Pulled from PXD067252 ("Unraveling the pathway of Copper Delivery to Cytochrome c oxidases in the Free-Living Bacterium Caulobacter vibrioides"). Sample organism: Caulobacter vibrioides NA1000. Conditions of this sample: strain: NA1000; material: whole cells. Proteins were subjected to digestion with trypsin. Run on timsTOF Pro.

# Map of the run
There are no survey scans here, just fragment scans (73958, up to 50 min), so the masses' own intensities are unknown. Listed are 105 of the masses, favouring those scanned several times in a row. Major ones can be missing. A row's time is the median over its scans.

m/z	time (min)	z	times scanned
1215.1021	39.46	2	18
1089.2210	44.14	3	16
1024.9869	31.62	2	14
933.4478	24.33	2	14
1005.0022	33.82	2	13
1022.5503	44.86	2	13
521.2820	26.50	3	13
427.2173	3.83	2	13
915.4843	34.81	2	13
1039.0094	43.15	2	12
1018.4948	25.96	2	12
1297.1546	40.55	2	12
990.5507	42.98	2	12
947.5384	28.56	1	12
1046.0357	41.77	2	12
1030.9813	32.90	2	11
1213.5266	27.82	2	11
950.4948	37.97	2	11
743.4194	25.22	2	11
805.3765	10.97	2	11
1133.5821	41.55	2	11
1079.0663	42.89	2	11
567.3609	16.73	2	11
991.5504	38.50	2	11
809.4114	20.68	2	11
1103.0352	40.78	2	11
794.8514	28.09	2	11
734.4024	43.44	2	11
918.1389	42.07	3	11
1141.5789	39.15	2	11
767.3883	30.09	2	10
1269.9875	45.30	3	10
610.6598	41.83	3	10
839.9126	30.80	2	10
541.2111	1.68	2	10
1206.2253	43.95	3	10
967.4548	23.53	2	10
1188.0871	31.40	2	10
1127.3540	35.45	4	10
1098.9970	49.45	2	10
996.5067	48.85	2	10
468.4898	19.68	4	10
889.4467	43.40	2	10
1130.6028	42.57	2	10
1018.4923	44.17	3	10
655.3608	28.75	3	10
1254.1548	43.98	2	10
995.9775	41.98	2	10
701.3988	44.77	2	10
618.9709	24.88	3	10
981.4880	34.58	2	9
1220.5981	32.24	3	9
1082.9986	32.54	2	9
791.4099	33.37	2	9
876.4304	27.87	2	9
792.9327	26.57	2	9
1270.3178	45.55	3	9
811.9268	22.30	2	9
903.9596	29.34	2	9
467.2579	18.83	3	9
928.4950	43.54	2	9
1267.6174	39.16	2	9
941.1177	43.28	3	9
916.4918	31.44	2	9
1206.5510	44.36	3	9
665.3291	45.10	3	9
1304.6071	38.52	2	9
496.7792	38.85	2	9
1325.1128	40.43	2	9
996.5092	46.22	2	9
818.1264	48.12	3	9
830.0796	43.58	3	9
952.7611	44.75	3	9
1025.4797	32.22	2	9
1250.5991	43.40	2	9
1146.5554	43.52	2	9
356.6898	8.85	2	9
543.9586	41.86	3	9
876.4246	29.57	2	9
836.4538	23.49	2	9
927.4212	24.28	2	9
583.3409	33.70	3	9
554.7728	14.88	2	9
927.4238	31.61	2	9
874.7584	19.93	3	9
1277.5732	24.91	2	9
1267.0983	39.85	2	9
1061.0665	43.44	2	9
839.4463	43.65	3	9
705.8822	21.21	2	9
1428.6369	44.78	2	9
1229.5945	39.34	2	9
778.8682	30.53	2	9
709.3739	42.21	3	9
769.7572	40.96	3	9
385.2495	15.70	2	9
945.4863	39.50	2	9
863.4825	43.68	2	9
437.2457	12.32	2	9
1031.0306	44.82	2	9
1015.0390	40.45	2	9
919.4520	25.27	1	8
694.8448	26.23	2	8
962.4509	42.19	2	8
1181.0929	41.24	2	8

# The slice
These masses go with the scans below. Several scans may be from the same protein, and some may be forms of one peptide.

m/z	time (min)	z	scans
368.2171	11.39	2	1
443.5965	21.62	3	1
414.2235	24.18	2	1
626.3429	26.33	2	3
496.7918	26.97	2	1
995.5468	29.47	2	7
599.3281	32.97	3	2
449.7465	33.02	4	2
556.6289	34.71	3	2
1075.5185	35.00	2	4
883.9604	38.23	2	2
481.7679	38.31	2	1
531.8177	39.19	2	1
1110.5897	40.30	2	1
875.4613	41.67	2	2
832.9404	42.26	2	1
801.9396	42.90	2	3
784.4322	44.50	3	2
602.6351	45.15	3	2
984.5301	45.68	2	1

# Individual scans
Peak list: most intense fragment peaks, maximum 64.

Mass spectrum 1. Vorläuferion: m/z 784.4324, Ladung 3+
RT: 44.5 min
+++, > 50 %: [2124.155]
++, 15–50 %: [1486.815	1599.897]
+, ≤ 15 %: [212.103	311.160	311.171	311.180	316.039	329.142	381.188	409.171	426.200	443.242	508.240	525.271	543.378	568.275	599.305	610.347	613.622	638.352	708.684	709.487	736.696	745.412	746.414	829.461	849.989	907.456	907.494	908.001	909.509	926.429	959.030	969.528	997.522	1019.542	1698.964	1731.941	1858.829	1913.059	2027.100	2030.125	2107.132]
First choice: NIPNVDVLPNAGLNVYDVLRR (0.90)
Protein: Large ribosomal subunit protein uL4 (rplD, B8H4D5)
Peak assignments: 212.103 = int PN, 311.171 = int PNV, 426.200 = int PNVD, 525.271 = int PNVDV, 543.378 = y4, 638.352 = int PNVDVL, 746.414 = y20³⁺, 849.989 = y15²⁺, 907.494 = y16²⁺, 1486.815 = y13, 1599.897 = y14, 1698.964 = y15, 1913.059 = y17, 2027.100 = y18, 2107.132 = y19-NH3, 2124.155 = y19

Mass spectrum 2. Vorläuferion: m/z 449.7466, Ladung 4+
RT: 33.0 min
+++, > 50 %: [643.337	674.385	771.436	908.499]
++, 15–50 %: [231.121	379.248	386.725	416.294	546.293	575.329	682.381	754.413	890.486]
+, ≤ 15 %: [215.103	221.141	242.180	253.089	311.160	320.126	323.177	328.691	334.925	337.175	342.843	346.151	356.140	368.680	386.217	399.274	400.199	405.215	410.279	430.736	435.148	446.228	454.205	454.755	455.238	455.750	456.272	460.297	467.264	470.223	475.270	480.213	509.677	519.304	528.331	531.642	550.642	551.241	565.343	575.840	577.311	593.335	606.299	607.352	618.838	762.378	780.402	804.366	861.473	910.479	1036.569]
First choice: FGDIDVLKHPEELRK (0.99)
Protein: ABC transporter ATP-binding protein (CCNA_03681, A0A0H3CDR3)
Peak assignments: 215.103 = int DV, 320.126 = b3, 328.691 = y5-H2O²⁺, 379.248 = int LKH, 386.217 = y6²⁺, 399.274 = y3-NH3, 416.294 = y3, 454.755 = y7²⁺, 575.329 = y9²⁺, 674.385 = y5, 682.381 = y11²⁺, 754.413 = y6-NH3, 771.436 = y6, 890.486 = y7-H2O, 908.499 = y7

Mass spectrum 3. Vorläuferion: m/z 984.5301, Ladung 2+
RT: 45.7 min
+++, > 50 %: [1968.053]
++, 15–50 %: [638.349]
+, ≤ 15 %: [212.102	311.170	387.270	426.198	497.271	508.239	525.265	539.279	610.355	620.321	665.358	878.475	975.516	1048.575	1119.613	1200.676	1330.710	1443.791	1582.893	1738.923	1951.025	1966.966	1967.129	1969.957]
First choice: PNVDVLPNAGLNVYDVLR (0.99)
Protein: Large ribosomal subunit protein uL4 (rplD, B8H4D5)
Peak assignments: 212.102 = b2, 311.170 = b3, 387.270 = y3, 426.198 = b4, 497.271 = a5, 508.239 = b5-NH3, 525.265 = b5, 610.355 = a6, 638.349 = b6, 665.358 = y5, 878.475 = y7, 975.516 = parent-H2O²⁺, 1048.575 = y9, 1119.613 = y10, 1330.710 = y12, 1443.791 = y13, 1968.053 = parent

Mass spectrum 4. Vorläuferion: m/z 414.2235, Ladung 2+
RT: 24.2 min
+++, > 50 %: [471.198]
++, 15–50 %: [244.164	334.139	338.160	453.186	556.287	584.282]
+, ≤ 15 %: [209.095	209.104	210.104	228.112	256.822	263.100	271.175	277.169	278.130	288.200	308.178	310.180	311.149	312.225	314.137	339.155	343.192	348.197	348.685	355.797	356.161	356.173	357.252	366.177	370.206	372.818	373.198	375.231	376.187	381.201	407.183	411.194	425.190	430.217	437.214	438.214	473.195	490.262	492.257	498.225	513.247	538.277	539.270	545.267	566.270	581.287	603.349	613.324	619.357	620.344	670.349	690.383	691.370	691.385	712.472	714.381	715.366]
First choice: HAFDLPK (0.80) / anything else (0.20)
Protein: Large ribosomal subunit protein uL4 (rplD, B8H4D5), if the peptide is right
Peak assignments: 209.104 = b2, 244.164 = y2, 310.180 = y5²⁺, 334.139 = int AFD, 338.160 = b3-H2O, 356.173 = b3, 357.252 = y3, 376.187 = int FDL, 453.186 = b4-H2O, 471.198 = b4, 556.287 = a5, 566.270 = b5-H2O, 584.282 = b5, 619.357 = y5, 690.383 = y6

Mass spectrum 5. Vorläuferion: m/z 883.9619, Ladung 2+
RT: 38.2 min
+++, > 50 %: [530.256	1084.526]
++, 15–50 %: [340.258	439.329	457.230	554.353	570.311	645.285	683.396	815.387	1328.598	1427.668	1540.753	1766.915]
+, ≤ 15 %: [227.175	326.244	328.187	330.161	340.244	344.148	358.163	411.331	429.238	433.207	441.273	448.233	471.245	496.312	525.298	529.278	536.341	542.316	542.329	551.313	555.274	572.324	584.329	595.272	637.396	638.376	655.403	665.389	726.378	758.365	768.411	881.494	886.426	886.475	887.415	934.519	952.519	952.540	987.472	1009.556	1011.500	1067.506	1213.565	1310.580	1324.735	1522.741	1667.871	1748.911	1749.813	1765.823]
First choice: LIIVDEPTAGLDPEER (0.99)
Protein: ABC transporter ATP-binding protein (CCNA_03681, A0A0H3CDR3)
Peak assignments: 227.175 = b2, 326.244 = int IIV, 328.187 = int IVD, 340.258 = b3, 344.148 = int VDE, 411.331 = a4, 433.207 = y3, 439.329 = b4, 441.273 = int IIVD, 457.230 = int IVDE, 530.256 = y4, 536.341 = b5-H2O, 554.353 = b5, 555.274 = int PTAGLD, 645.285 = y5, 655.403 = a6, 665.389 = b6-H2O, 683.396 = b6, 758.365 = y6, 815.387 = y7, 881.494 = b8, 886.426 = y8, 934.519 = b9-H2O, 952.540 = b9, 987.472 = y9, 1009.556 = b10, 1067.506 = y10-NH3, 1084.526 = y10, 1213.565 = y11, 1310.580 = y12-H2O, 1328.598 = y12, 1427.668 = y13, 1522.741 = y14-H2O, 1540.753 = y14, 1766.915 = parent

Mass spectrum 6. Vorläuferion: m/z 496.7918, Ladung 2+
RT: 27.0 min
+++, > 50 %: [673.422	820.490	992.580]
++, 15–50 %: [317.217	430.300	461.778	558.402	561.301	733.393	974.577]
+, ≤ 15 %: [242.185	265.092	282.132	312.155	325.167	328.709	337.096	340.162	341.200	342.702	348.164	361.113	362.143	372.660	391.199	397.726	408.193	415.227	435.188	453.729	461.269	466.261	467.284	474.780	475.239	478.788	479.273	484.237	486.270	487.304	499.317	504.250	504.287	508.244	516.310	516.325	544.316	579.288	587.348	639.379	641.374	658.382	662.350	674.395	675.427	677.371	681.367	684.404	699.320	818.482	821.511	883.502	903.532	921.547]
First choice: ATFDKIGLK (0.99)
Protein: Large ribosomal subunit protein uL4 (rplD, B8H4D5)
Peak assignments: 242.185 = y2-H2O, 317.217 = y3, 328.709 = y6-NH3²⁺, 391.199 = int FDK, 415.227 = b8-NH3²⁺, 430.300 = y4, 435.188 = b4, 461.269 = y8²⁺, 558.402 = y5, 673.422 = y6, 733.393 = b7, 820.490 = y7, 903.532 = y8-H2O, 921.547 = y8, 992.580 = parent

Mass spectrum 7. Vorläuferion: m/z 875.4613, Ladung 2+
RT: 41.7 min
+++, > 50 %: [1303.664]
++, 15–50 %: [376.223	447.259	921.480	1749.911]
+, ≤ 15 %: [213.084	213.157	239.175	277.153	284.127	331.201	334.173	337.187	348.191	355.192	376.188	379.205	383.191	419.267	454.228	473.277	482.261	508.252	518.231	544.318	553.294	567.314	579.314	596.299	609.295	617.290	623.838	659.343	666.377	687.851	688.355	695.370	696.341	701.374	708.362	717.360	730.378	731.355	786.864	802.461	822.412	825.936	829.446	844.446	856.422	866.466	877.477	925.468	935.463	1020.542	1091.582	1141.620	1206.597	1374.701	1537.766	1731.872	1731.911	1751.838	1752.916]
First choice: VLYAPDAVVNVTEGFR (0.99)
Protein: Quinone oxidoreductase (CCNA_00809, A0A0H3C6C3)
Peak assignments: 213.157 = b2, 277.153 = int LY, 348.191 = int LYA, 376.223 = b3, 379.205 = y3, 383.191 = int PDAV, 419.267 = a4, 447.259 = b4, 482.261 = int PDAVV, 508.252 = y4, 544.318 = b5, 609.295 = y5, 659.343 = b6, 687.851 = y13²⁺, 688.355 = y13²⁺ 13C, 708.362 = y6, 730.378 = b7, 822.412 = y7, 825.936 = y15²⁺, 829.446 = b8, 866.466 = parent-H2O²⁺, 921.480 = y8, 1020.542 = y9, 1091.582 = y10, 1141.620 = b11, 1206.597 = y11, 1303.664 = y12, 1374.701 = y13, 1537.766 = y14, 1749.911 = parent

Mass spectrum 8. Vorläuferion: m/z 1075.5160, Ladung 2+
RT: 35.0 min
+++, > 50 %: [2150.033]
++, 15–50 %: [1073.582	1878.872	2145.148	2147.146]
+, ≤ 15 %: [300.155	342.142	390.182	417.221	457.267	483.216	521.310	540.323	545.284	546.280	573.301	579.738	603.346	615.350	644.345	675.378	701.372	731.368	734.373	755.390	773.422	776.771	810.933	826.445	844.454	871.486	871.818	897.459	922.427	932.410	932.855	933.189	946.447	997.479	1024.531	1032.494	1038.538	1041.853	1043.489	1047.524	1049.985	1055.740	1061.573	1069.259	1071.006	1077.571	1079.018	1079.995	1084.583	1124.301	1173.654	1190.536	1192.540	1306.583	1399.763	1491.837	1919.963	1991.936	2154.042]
First choice: ASLPGLYAAGEC(cam)ASTGVQGANR (0.90)
Protein: L-aspartate oxidase (nadB, Q9A4C3)
Peak assignments: 417.221 = y4, 521.310 = b6-H2O, 545.284 = y5, 644.345 = y6, 701.372 = y7, 773.422 = b8, 826.445 = b9-H2O, 844.454 = b9, 1190.536 = b12, 1306.583 = y13, 1878.872 = y19, 1991.936 = y20, 2150.033 = parent

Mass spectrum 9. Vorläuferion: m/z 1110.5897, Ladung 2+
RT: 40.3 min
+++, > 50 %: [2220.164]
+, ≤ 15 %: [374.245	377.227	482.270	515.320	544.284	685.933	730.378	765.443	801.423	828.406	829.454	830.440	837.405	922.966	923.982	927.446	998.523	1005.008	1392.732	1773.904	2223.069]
Compared with scan 7, the neutral mass is about 470.26 Da heavier. Shared peaks include scan 7's b7 and b8. Shifted by that mass, divided by the ion's charge: scan 7's y12 to 1773.904 (y16 here), y13²⁺ to 922.966 (y17²⁺ here).
First choice: VLYAPDAVVNVTEGFRDQVK (0.90)
Protein: Quinone oxidoreductase (CCNA_00809, A0A0H3C6C3)
Peak assignments: 374.245 = y3, 730.378 = b7, 829.454 = b8, 830.440 = y15-NH3²⁺, 922.966 = y17²⁺, 923.982 = b17²⁺, 1773.904 = y16

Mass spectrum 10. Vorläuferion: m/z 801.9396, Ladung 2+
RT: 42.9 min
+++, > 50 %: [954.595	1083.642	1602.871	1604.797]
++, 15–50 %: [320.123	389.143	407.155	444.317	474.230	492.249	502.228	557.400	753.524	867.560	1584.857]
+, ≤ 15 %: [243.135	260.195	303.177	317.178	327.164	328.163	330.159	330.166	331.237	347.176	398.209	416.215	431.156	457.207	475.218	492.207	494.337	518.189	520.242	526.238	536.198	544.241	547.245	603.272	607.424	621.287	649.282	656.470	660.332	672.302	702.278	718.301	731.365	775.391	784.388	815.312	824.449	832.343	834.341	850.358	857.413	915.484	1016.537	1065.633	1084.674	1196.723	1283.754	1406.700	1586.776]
First choice: FGDSIESNPVILALK (0.99)
Protein: Uncharacterized protein (CCNA_03927, A0A0H3J1I0)
Peak assignments: 243.135 = int IE, 260.195 = y2, 320.123 = b3, 330.166 = int SIE, 331.237 = y3, 389.143 = b4-H2O, 407.155 = b4, 444.317 = y4, 502.228 = b5-H2O, 520.242 = b5, 557.400 = y5, 621.287 = a6, 649.282 = b6, 656.470 = y6, 718.301 = b7-H2O, 753.524 = y7, 832.343 = b8-H2O, 850.358 = b8, 867.560 = y8, 954.595 = y9, 1065.633 = y10-H2O, 1083.642 = y10, 1196.723 = y11, 1283.754 = y12, 1602.871 = parent

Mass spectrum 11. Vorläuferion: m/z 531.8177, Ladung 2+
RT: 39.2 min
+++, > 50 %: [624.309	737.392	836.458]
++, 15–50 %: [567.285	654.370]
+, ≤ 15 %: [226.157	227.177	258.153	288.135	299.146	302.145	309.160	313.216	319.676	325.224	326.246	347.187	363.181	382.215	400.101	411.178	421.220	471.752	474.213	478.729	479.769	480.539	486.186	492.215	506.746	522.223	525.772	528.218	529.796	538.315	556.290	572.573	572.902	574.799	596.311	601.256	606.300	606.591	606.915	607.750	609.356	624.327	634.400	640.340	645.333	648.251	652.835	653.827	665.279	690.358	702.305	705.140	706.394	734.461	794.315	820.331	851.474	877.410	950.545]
First choice: LLVIGFTSGR (0.90)
Protein: Quinone oxidoreductase (CCNA_00809, A0A0H3C6C3)
Peak assignments: 227.177 = b2, 302.145 = y3-NH3, 326.246 = b3, 567.285 = y5, 606.300 = y6-H2O, 624.309 = y6, 737.392 = y7, 836.458 = y8

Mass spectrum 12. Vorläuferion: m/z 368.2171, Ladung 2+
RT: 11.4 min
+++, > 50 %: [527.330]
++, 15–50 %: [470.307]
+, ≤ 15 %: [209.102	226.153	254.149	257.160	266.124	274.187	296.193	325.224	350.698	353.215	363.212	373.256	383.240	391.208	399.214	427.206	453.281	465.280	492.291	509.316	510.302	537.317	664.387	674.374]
First choice: AHGPVVR (0.99)
Protein: Large ribosomal subunit protein uL4 (rplD, B8H4D5)
Peak assignments: 209.102 = b2, 254.149 = int GPV, 257.160 = y2-NH3, 266.124 = b3, 274.187 = y2, 353.215 = int GPVV, 373.256 = y3, 391.208 = int HGPV, 453.281 = y4-NH3, 470.307 = y4, 510.302 = y5-NH3, 527.330 = y5, 664.387 = y6

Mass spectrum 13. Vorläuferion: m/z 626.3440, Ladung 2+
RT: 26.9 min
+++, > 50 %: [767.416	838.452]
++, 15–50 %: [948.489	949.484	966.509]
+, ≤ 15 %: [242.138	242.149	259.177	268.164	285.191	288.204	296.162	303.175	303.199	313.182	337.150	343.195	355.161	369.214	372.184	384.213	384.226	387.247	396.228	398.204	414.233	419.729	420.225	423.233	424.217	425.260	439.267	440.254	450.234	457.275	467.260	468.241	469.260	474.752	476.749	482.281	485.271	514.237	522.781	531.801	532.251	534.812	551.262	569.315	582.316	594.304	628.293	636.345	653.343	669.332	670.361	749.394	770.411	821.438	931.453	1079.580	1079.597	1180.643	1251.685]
First choice: ATLQAPTSGHIR (0.99)
Protein: ABC transporter ATP-binding protein (CCNA_03681, A0A0H3CDR3)
Peak assignments: 242.149 = int LQ, 268.164 = b3-H2O, 288.204 = y2, 343.195 = int TLQ, 384.213 = y7²⁺, 396.228 = b4-H2O, 398.204 = int QAPT, 414.233 = b4, 419.729 = y8²⁺, 425.260 = y3, 457.275 = a5, 467.260 = b5-H2O, 468.241 = b5-NH3, 474.752 = y9-H2O²⁺, 482.281 = y4, 485.271 = b5, 569.315 = y5, 653.343 = y6-NH3, 670.361 = y6, 767.416 = y7, 770.411 = b8, 838.452 = y8, 948.489 = y9-H2O, 949.484 = y9-NH3, 966.509 = y9, 1079.597 = y10, 1180.643 = y11, 1251.685 = parent

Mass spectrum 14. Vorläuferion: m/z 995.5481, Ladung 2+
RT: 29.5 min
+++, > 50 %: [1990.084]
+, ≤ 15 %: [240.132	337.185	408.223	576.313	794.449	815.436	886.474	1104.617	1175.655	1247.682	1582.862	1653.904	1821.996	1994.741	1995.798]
First choice: no confident match

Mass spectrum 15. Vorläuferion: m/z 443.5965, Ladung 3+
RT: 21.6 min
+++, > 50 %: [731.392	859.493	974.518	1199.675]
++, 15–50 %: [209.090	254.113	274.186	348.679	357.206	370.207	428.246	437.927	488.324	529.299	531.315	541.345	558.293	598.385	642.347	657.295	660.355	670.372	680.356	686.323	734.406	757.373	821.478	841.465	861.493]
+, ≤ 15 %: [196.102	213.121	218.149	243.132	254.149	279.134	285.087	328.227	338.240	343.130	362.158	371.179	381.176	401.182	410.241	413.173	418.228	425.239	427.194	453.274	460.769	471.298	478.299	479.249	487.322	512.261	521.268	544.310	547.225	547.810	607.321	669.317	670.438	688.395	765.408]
First choice: KIIDKAELEAAK (0.99)
Protein: ABC transporter ATP-binding protein (CCNA_03681, A0A0H3CDR3)
Peak assignments: 218.149 = y2, 243.132 = int EL, 338.240 = b3-NH3, 418.228 = y4, 437.927 = parent-NH3³⁺, 453.274 = b4-NH3, 479.249 = y9-NH3²⁺, 531.315 = y5, 544.310 = y10²⁺, 547.810 = b10-NH3²⁺, 598.385 = b5, 642.347 = y6-H2O, 660.355 = y6, 731.392 = y7, 841.465 = y8-H2O, 859.493 = y8, 974.518 = y9

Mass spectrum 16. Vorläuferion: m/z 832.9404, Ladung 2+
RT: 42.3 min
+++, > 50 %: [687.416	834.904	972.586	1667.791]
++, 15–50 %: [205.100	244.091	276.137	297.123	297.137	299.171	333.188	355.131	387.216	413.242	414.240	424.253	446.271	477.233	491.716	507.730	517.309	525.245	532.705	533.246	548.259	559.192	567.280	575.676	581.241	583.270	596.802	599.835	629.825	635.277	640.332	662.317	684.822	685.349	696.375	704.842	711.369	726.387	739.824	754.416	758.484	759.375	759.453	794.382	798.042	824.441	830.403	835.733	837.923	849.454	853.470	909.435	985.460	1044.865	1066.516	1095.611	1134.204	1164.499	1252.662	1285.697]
First choice: GFAVGC(cam)TTLAGLALASR (0.90)
Protein: Polysaccharide polymerase hfsC (hfsC, A0A0H3CAP9)
Peak assignments: 205.100 = b2, 276.137 = b3, 333.188 = y3, 446.271 = y4, 517.309 = y5, 687.416 = y7, 824.441 = parent-NH3²⁺, 972.586 = y10

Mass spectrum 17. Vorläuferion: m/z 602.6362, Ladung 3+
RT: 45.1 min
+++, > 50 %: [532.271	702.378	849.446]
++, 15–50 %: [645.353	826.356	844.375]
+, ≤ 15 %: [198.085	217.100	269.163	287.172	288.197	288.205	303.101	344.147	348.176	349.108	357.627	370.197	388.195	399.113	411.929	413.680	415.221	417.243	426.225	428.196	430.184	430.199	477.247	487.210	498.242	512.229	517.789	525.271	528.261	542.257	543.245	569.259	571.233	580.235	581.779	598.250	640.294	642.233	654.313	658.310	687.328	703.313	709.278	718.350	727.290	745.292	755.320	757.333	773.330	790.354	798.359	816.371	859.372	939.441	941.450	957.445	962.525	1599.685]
First choice: AGSVDLDDAIFGIDEIR (0.99)
Protein: Large ribosomal subunit protein uL4 (rplD, B8H4D5)
Peak assignments: 198.085 = b3-H2O, 288.205 = y2, 344.147 = int DLD, 415.221 = int SVDL, 417.243 = y3, 430.199 = b5, 525.271 = b6-H2O, 532.271 = y4, 640.294 = b7-H2O, 645.353 = y5, 658.310 = b7, 702.378 = y6, 755.320 = b8-H2O, 773.330 = b8, 816.371 = a9, 826.356 = b9-H2O, 844.375 = b9, 849.446 = y7, 939.441 = b10-H2O, 957.445 = b10, 962.525 = y8

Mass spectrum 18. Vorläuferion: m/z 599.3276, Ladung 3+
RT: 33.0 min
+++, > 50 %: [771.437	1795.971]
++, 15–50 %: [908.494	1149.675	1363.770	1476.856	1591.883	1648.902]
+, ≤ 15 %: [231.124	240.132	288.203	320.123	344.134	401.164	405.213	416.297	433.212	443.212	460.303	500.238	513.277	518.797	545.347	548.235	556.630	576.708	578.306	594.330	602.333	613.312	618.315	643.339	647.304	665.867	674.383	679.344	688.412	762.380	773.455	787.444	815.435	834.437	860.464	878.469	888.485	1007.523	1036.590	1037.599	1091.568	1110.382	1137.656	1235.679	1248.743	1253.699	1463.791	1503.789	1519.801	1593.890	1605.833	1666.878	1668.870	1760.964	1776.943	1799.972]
The same neutral mass as scan 2, at another charge and at about the same time. The peaks in common include that scan's b3, y3, y5, y6 and y7.
First choice: FGDIDVLKHPEELRK (0.99)
Protein: ABC transporter ATP-binding protein (CCNA_03681, A0A0H3CDR3)
Peak assignments: 320.123 = b3, 401.164 = int GDID, 405.213 = a4, 416.297 = y3, 433.212 = b4, 443.212 = int DIDV, 513.277 = b9²⁺, 518.797 = y8²⁺, 548.235 = b5, 647.304 = b6, 674.383 = y5, 771.437 = y6, 787.444 = y13-H2O²⁺, 888.485 = b8, 908.494 = y7, 1007.523 = b9-H2O, 1036.590 = y8, 1037.599 = y8 13C, 1149.675 = y9, 1248.743 = y10, 1363.770 = y11, 1476.856 = y12, 1591.883 = y13, 1648.902 = y14, 1795.971 = parent

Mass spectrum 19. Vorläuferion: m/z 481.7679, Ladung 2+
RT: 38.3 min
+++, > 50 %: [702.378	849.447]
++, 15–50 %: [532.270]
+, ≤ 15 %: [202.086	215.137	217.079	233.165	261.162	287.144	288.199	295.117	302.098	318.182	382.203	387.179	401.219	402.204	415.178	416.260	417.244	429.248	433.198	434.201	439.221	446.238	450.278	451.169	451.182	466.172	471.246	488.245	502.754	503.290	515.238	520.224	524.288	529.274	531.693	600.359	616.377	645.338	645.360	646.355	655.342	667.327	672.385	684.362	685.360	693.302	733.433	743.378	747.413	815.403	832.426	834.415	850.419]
Compared with scan 17, the neutral mass is about 843.37 Da lighter. Shared peaks include scan 17's y2, y3, y4, y5, y6 and y7.
First choice: IFGIDEIR (0.99)
Protein: Large ribosomal subunit protein uL4 (rplD, B8H4D5)
Peak assignments: 233.165 = a2, 261.162 = b2, 288.199 = y2, 318.182 = b3, 417.244 = y3, 471.246 = int IDEI, 515.238 = y4-NH3, 532.270 = y4, 645.360 = y5, 684.362 = y6-H2O, 685.360 = y6-NH3, 702.378 = y6, 832.426 = y7-NH3, 849.447 = y7

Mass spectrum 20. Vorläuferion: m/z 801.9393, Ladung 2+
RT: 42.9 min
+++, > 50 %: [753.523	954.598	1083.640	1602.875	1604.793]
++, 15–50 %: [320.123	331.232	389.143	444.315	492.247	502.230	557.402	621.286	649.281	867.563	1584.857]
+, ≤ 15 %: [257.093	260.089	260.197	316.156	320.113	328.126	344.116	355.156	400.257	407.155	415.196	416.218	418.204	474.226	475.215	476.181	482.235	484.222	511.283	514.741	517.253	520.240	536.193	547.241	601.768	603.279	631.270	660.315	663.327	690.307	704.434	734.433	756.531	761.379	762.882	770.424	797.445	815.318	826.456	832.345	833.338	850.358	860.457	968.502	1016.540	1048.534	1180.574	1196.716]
Same precursor as scan 10 and at about the same time. Shared peaks include that scan's y3, y4, y5, y7, y8, y9, y10 and y11.
First choice: FGDSIESNPVILALK (0.99)
Protein: Uncharacterized protein (CCNA_03927, A0A0H3J1I0)
Peak assignments: 260.089 = int GDS, 260.197 = y2, 320.123 = b3, 331.232 = y3, 389.143 = b4-H2O, 407.155 = b4, 444.315 = y4, 492.247 = a5, 502.230 = b5-H2O, 520.240 = b5, 557.402 = y5, 621.286 = a6, 631.270 = b6-H2O, 649.281 = b6, 753.523 = y7, 832.345 = b8-H2O, 833.338 = b8-NH3, 850.358 = b8, 867.563 = y8, 954.598 = y9, 1083.640 = y10, 1196.716 = y11, 1602.875 = parent

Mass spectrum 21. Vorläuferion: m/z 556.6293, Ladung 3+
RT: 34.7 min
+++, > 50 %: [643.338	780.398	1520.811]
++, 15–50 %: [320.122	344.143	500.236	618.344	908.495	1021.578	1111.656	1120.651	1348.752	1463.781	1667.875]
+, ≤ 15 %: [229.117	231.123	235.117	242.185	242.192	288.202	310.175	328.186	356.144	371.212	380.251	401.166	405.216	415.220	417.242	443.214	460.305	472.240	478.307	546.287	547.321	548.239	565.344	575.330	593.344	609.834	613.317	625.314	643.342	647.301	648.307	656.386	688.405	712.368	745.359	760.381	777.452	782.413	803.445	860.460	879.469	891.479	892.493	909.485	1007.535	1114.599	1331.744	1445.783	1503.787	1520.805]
Relative to scan 2, the neutral mass is about 128.09 Da lighter. Shared peaks include that scan's b3. Moved by the same mass, divided by the ion's charge: that scan's y3 to 288.202 (y2 here), y5 to 546.287 (y4 here), y6 to 643.342 (y5 here), y7 to 780.398 (y6 here), y11²⁺ to 618.344 (y10²⁺ here).
First choice: FGDIDVLKHPEELR (0.99)
Protein: ABC transporter ATP-binding protein (CCNA_03681, A0A0H3CDR3)
Peak assignments: 229.117 = int DI, 235.117 = int HP, 242.185 = int LK, 288.202 = y2, 320.122 = b3, 328.186 = int IDV, 344.143 = int DID, 356.144 = int PEE, 401.166 = int GDID, 417.242 = y3, 443.214 = int DIDV, 546.287 = y4, 548.239 = b5, 609.834 = y10-NH3²⁺, 618.344 = y10²⁺, 643.342 = y5, 647.301 = b6, 760.381 = b7, 780.398 = y6, 891.479 = y7-NH3, 908.495 = y7, 1007.535 = b9-H2O, 1021.578 = y8, 1120.651 = y9, 1331.744 = y11-NH3, 1348.752 = y11, 1445.783 = y12-H2O, 1463.781 = y12, 1503.787 = y13-NH3, 1520.805 = y13, 1667.875 = parent

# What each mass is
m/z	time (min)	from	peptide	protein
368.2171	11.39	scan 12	AHGPVVR	rplD
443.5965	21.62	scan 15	KIIDKAELEAAK	ABC transporter ATP-binding protein (A0A0H3CDR3)
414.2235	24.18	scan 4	HAFDLPK (uncertain)	rplD, if the peptide is right
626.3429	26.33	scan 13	ATLQAPTSGHIR	ABC transporter ATP-binding protein (A0A0H3CDR3)
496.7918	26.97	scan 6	ATFDKIGLK	rplD
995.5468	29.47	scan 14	unassigned	-
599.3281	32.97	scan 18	FGDIDVLKHPEELRK	ABC transporter ATP-binding protein (A0A0H3CDR3)
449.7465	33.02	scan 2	FGDIDVLKHPEELRK	ABC transporter ATP-binding protein (A0A0H3CDR3)
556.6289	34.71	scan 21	FGDIDVLKHPEELR	ABC transporter ATP-binding protein (A0A0H3CDR3)
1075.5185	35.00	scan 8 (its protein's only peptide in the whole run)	ASLPGLYAAGEC(cam)ASTGVQGANR	nadB (rests on one peptide)
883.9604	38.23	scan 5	LIIVDEPTAGLDPEER	ABC transporter ATP-binding protein (A0A0H3CDR3)
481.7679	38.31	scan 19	IFGIDEIR	rplD
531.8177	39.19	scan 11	LLVIGFTSGR	Quinone oxidoreductase (A0A0H3C6C3)
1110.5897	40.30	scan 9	VLYAPDAVVNVTEGFRDQVK	Quinone oxidoreductase (A0A0H3C6C3)
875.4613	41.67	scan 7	VLYAPDAVVNVTEGFR	Quinone oxidoreductase (A0A0H3C6C3)
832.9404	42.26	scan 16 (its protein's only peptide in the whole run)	GFAVGC(cam)TTLAGLALASR	hfsC (rests on one peptide)
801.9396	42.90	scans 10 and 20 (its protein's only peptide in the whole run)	FGDSIESNPVILALK	Uncharacterized protein (A0A0H3J1I0) (rests on one peptide)
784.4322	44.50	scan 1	NIPNVDVLPNAGLNVYDVLRR	rplD
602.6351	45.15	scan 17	AGSVDLDDAIFGIDEIR	rplD
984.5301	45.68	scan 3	PNVDVLPNAGLNVYDVLR	rplD

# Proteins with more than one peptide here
- Scans 1, 3, 6, 12, 17 and 19: 6 peptides of Large ribosomal subunit protein uL4 (rplD, B8H4D5). These scans cover residues 13-29, 89-95, 141-149 and 169-189 of its 212 residues. Scan 4 may belong here too.
- Scans 2, 5, 13, 15, 18 and 21: 5 peptides of ABC transporter ATP-binding protein (CCNA_03681, A0A0H3CDR3). These scans cover residues 48-74, 154-169 and 230-241 of its 294 residues.
- Scans 7, 9 and 11: 3 peptides of Quinone oxidoreductase (CCNA_00809, A0A0H3C6C3). These scans cover residues 189-208 and 241-250 of its 331 residues.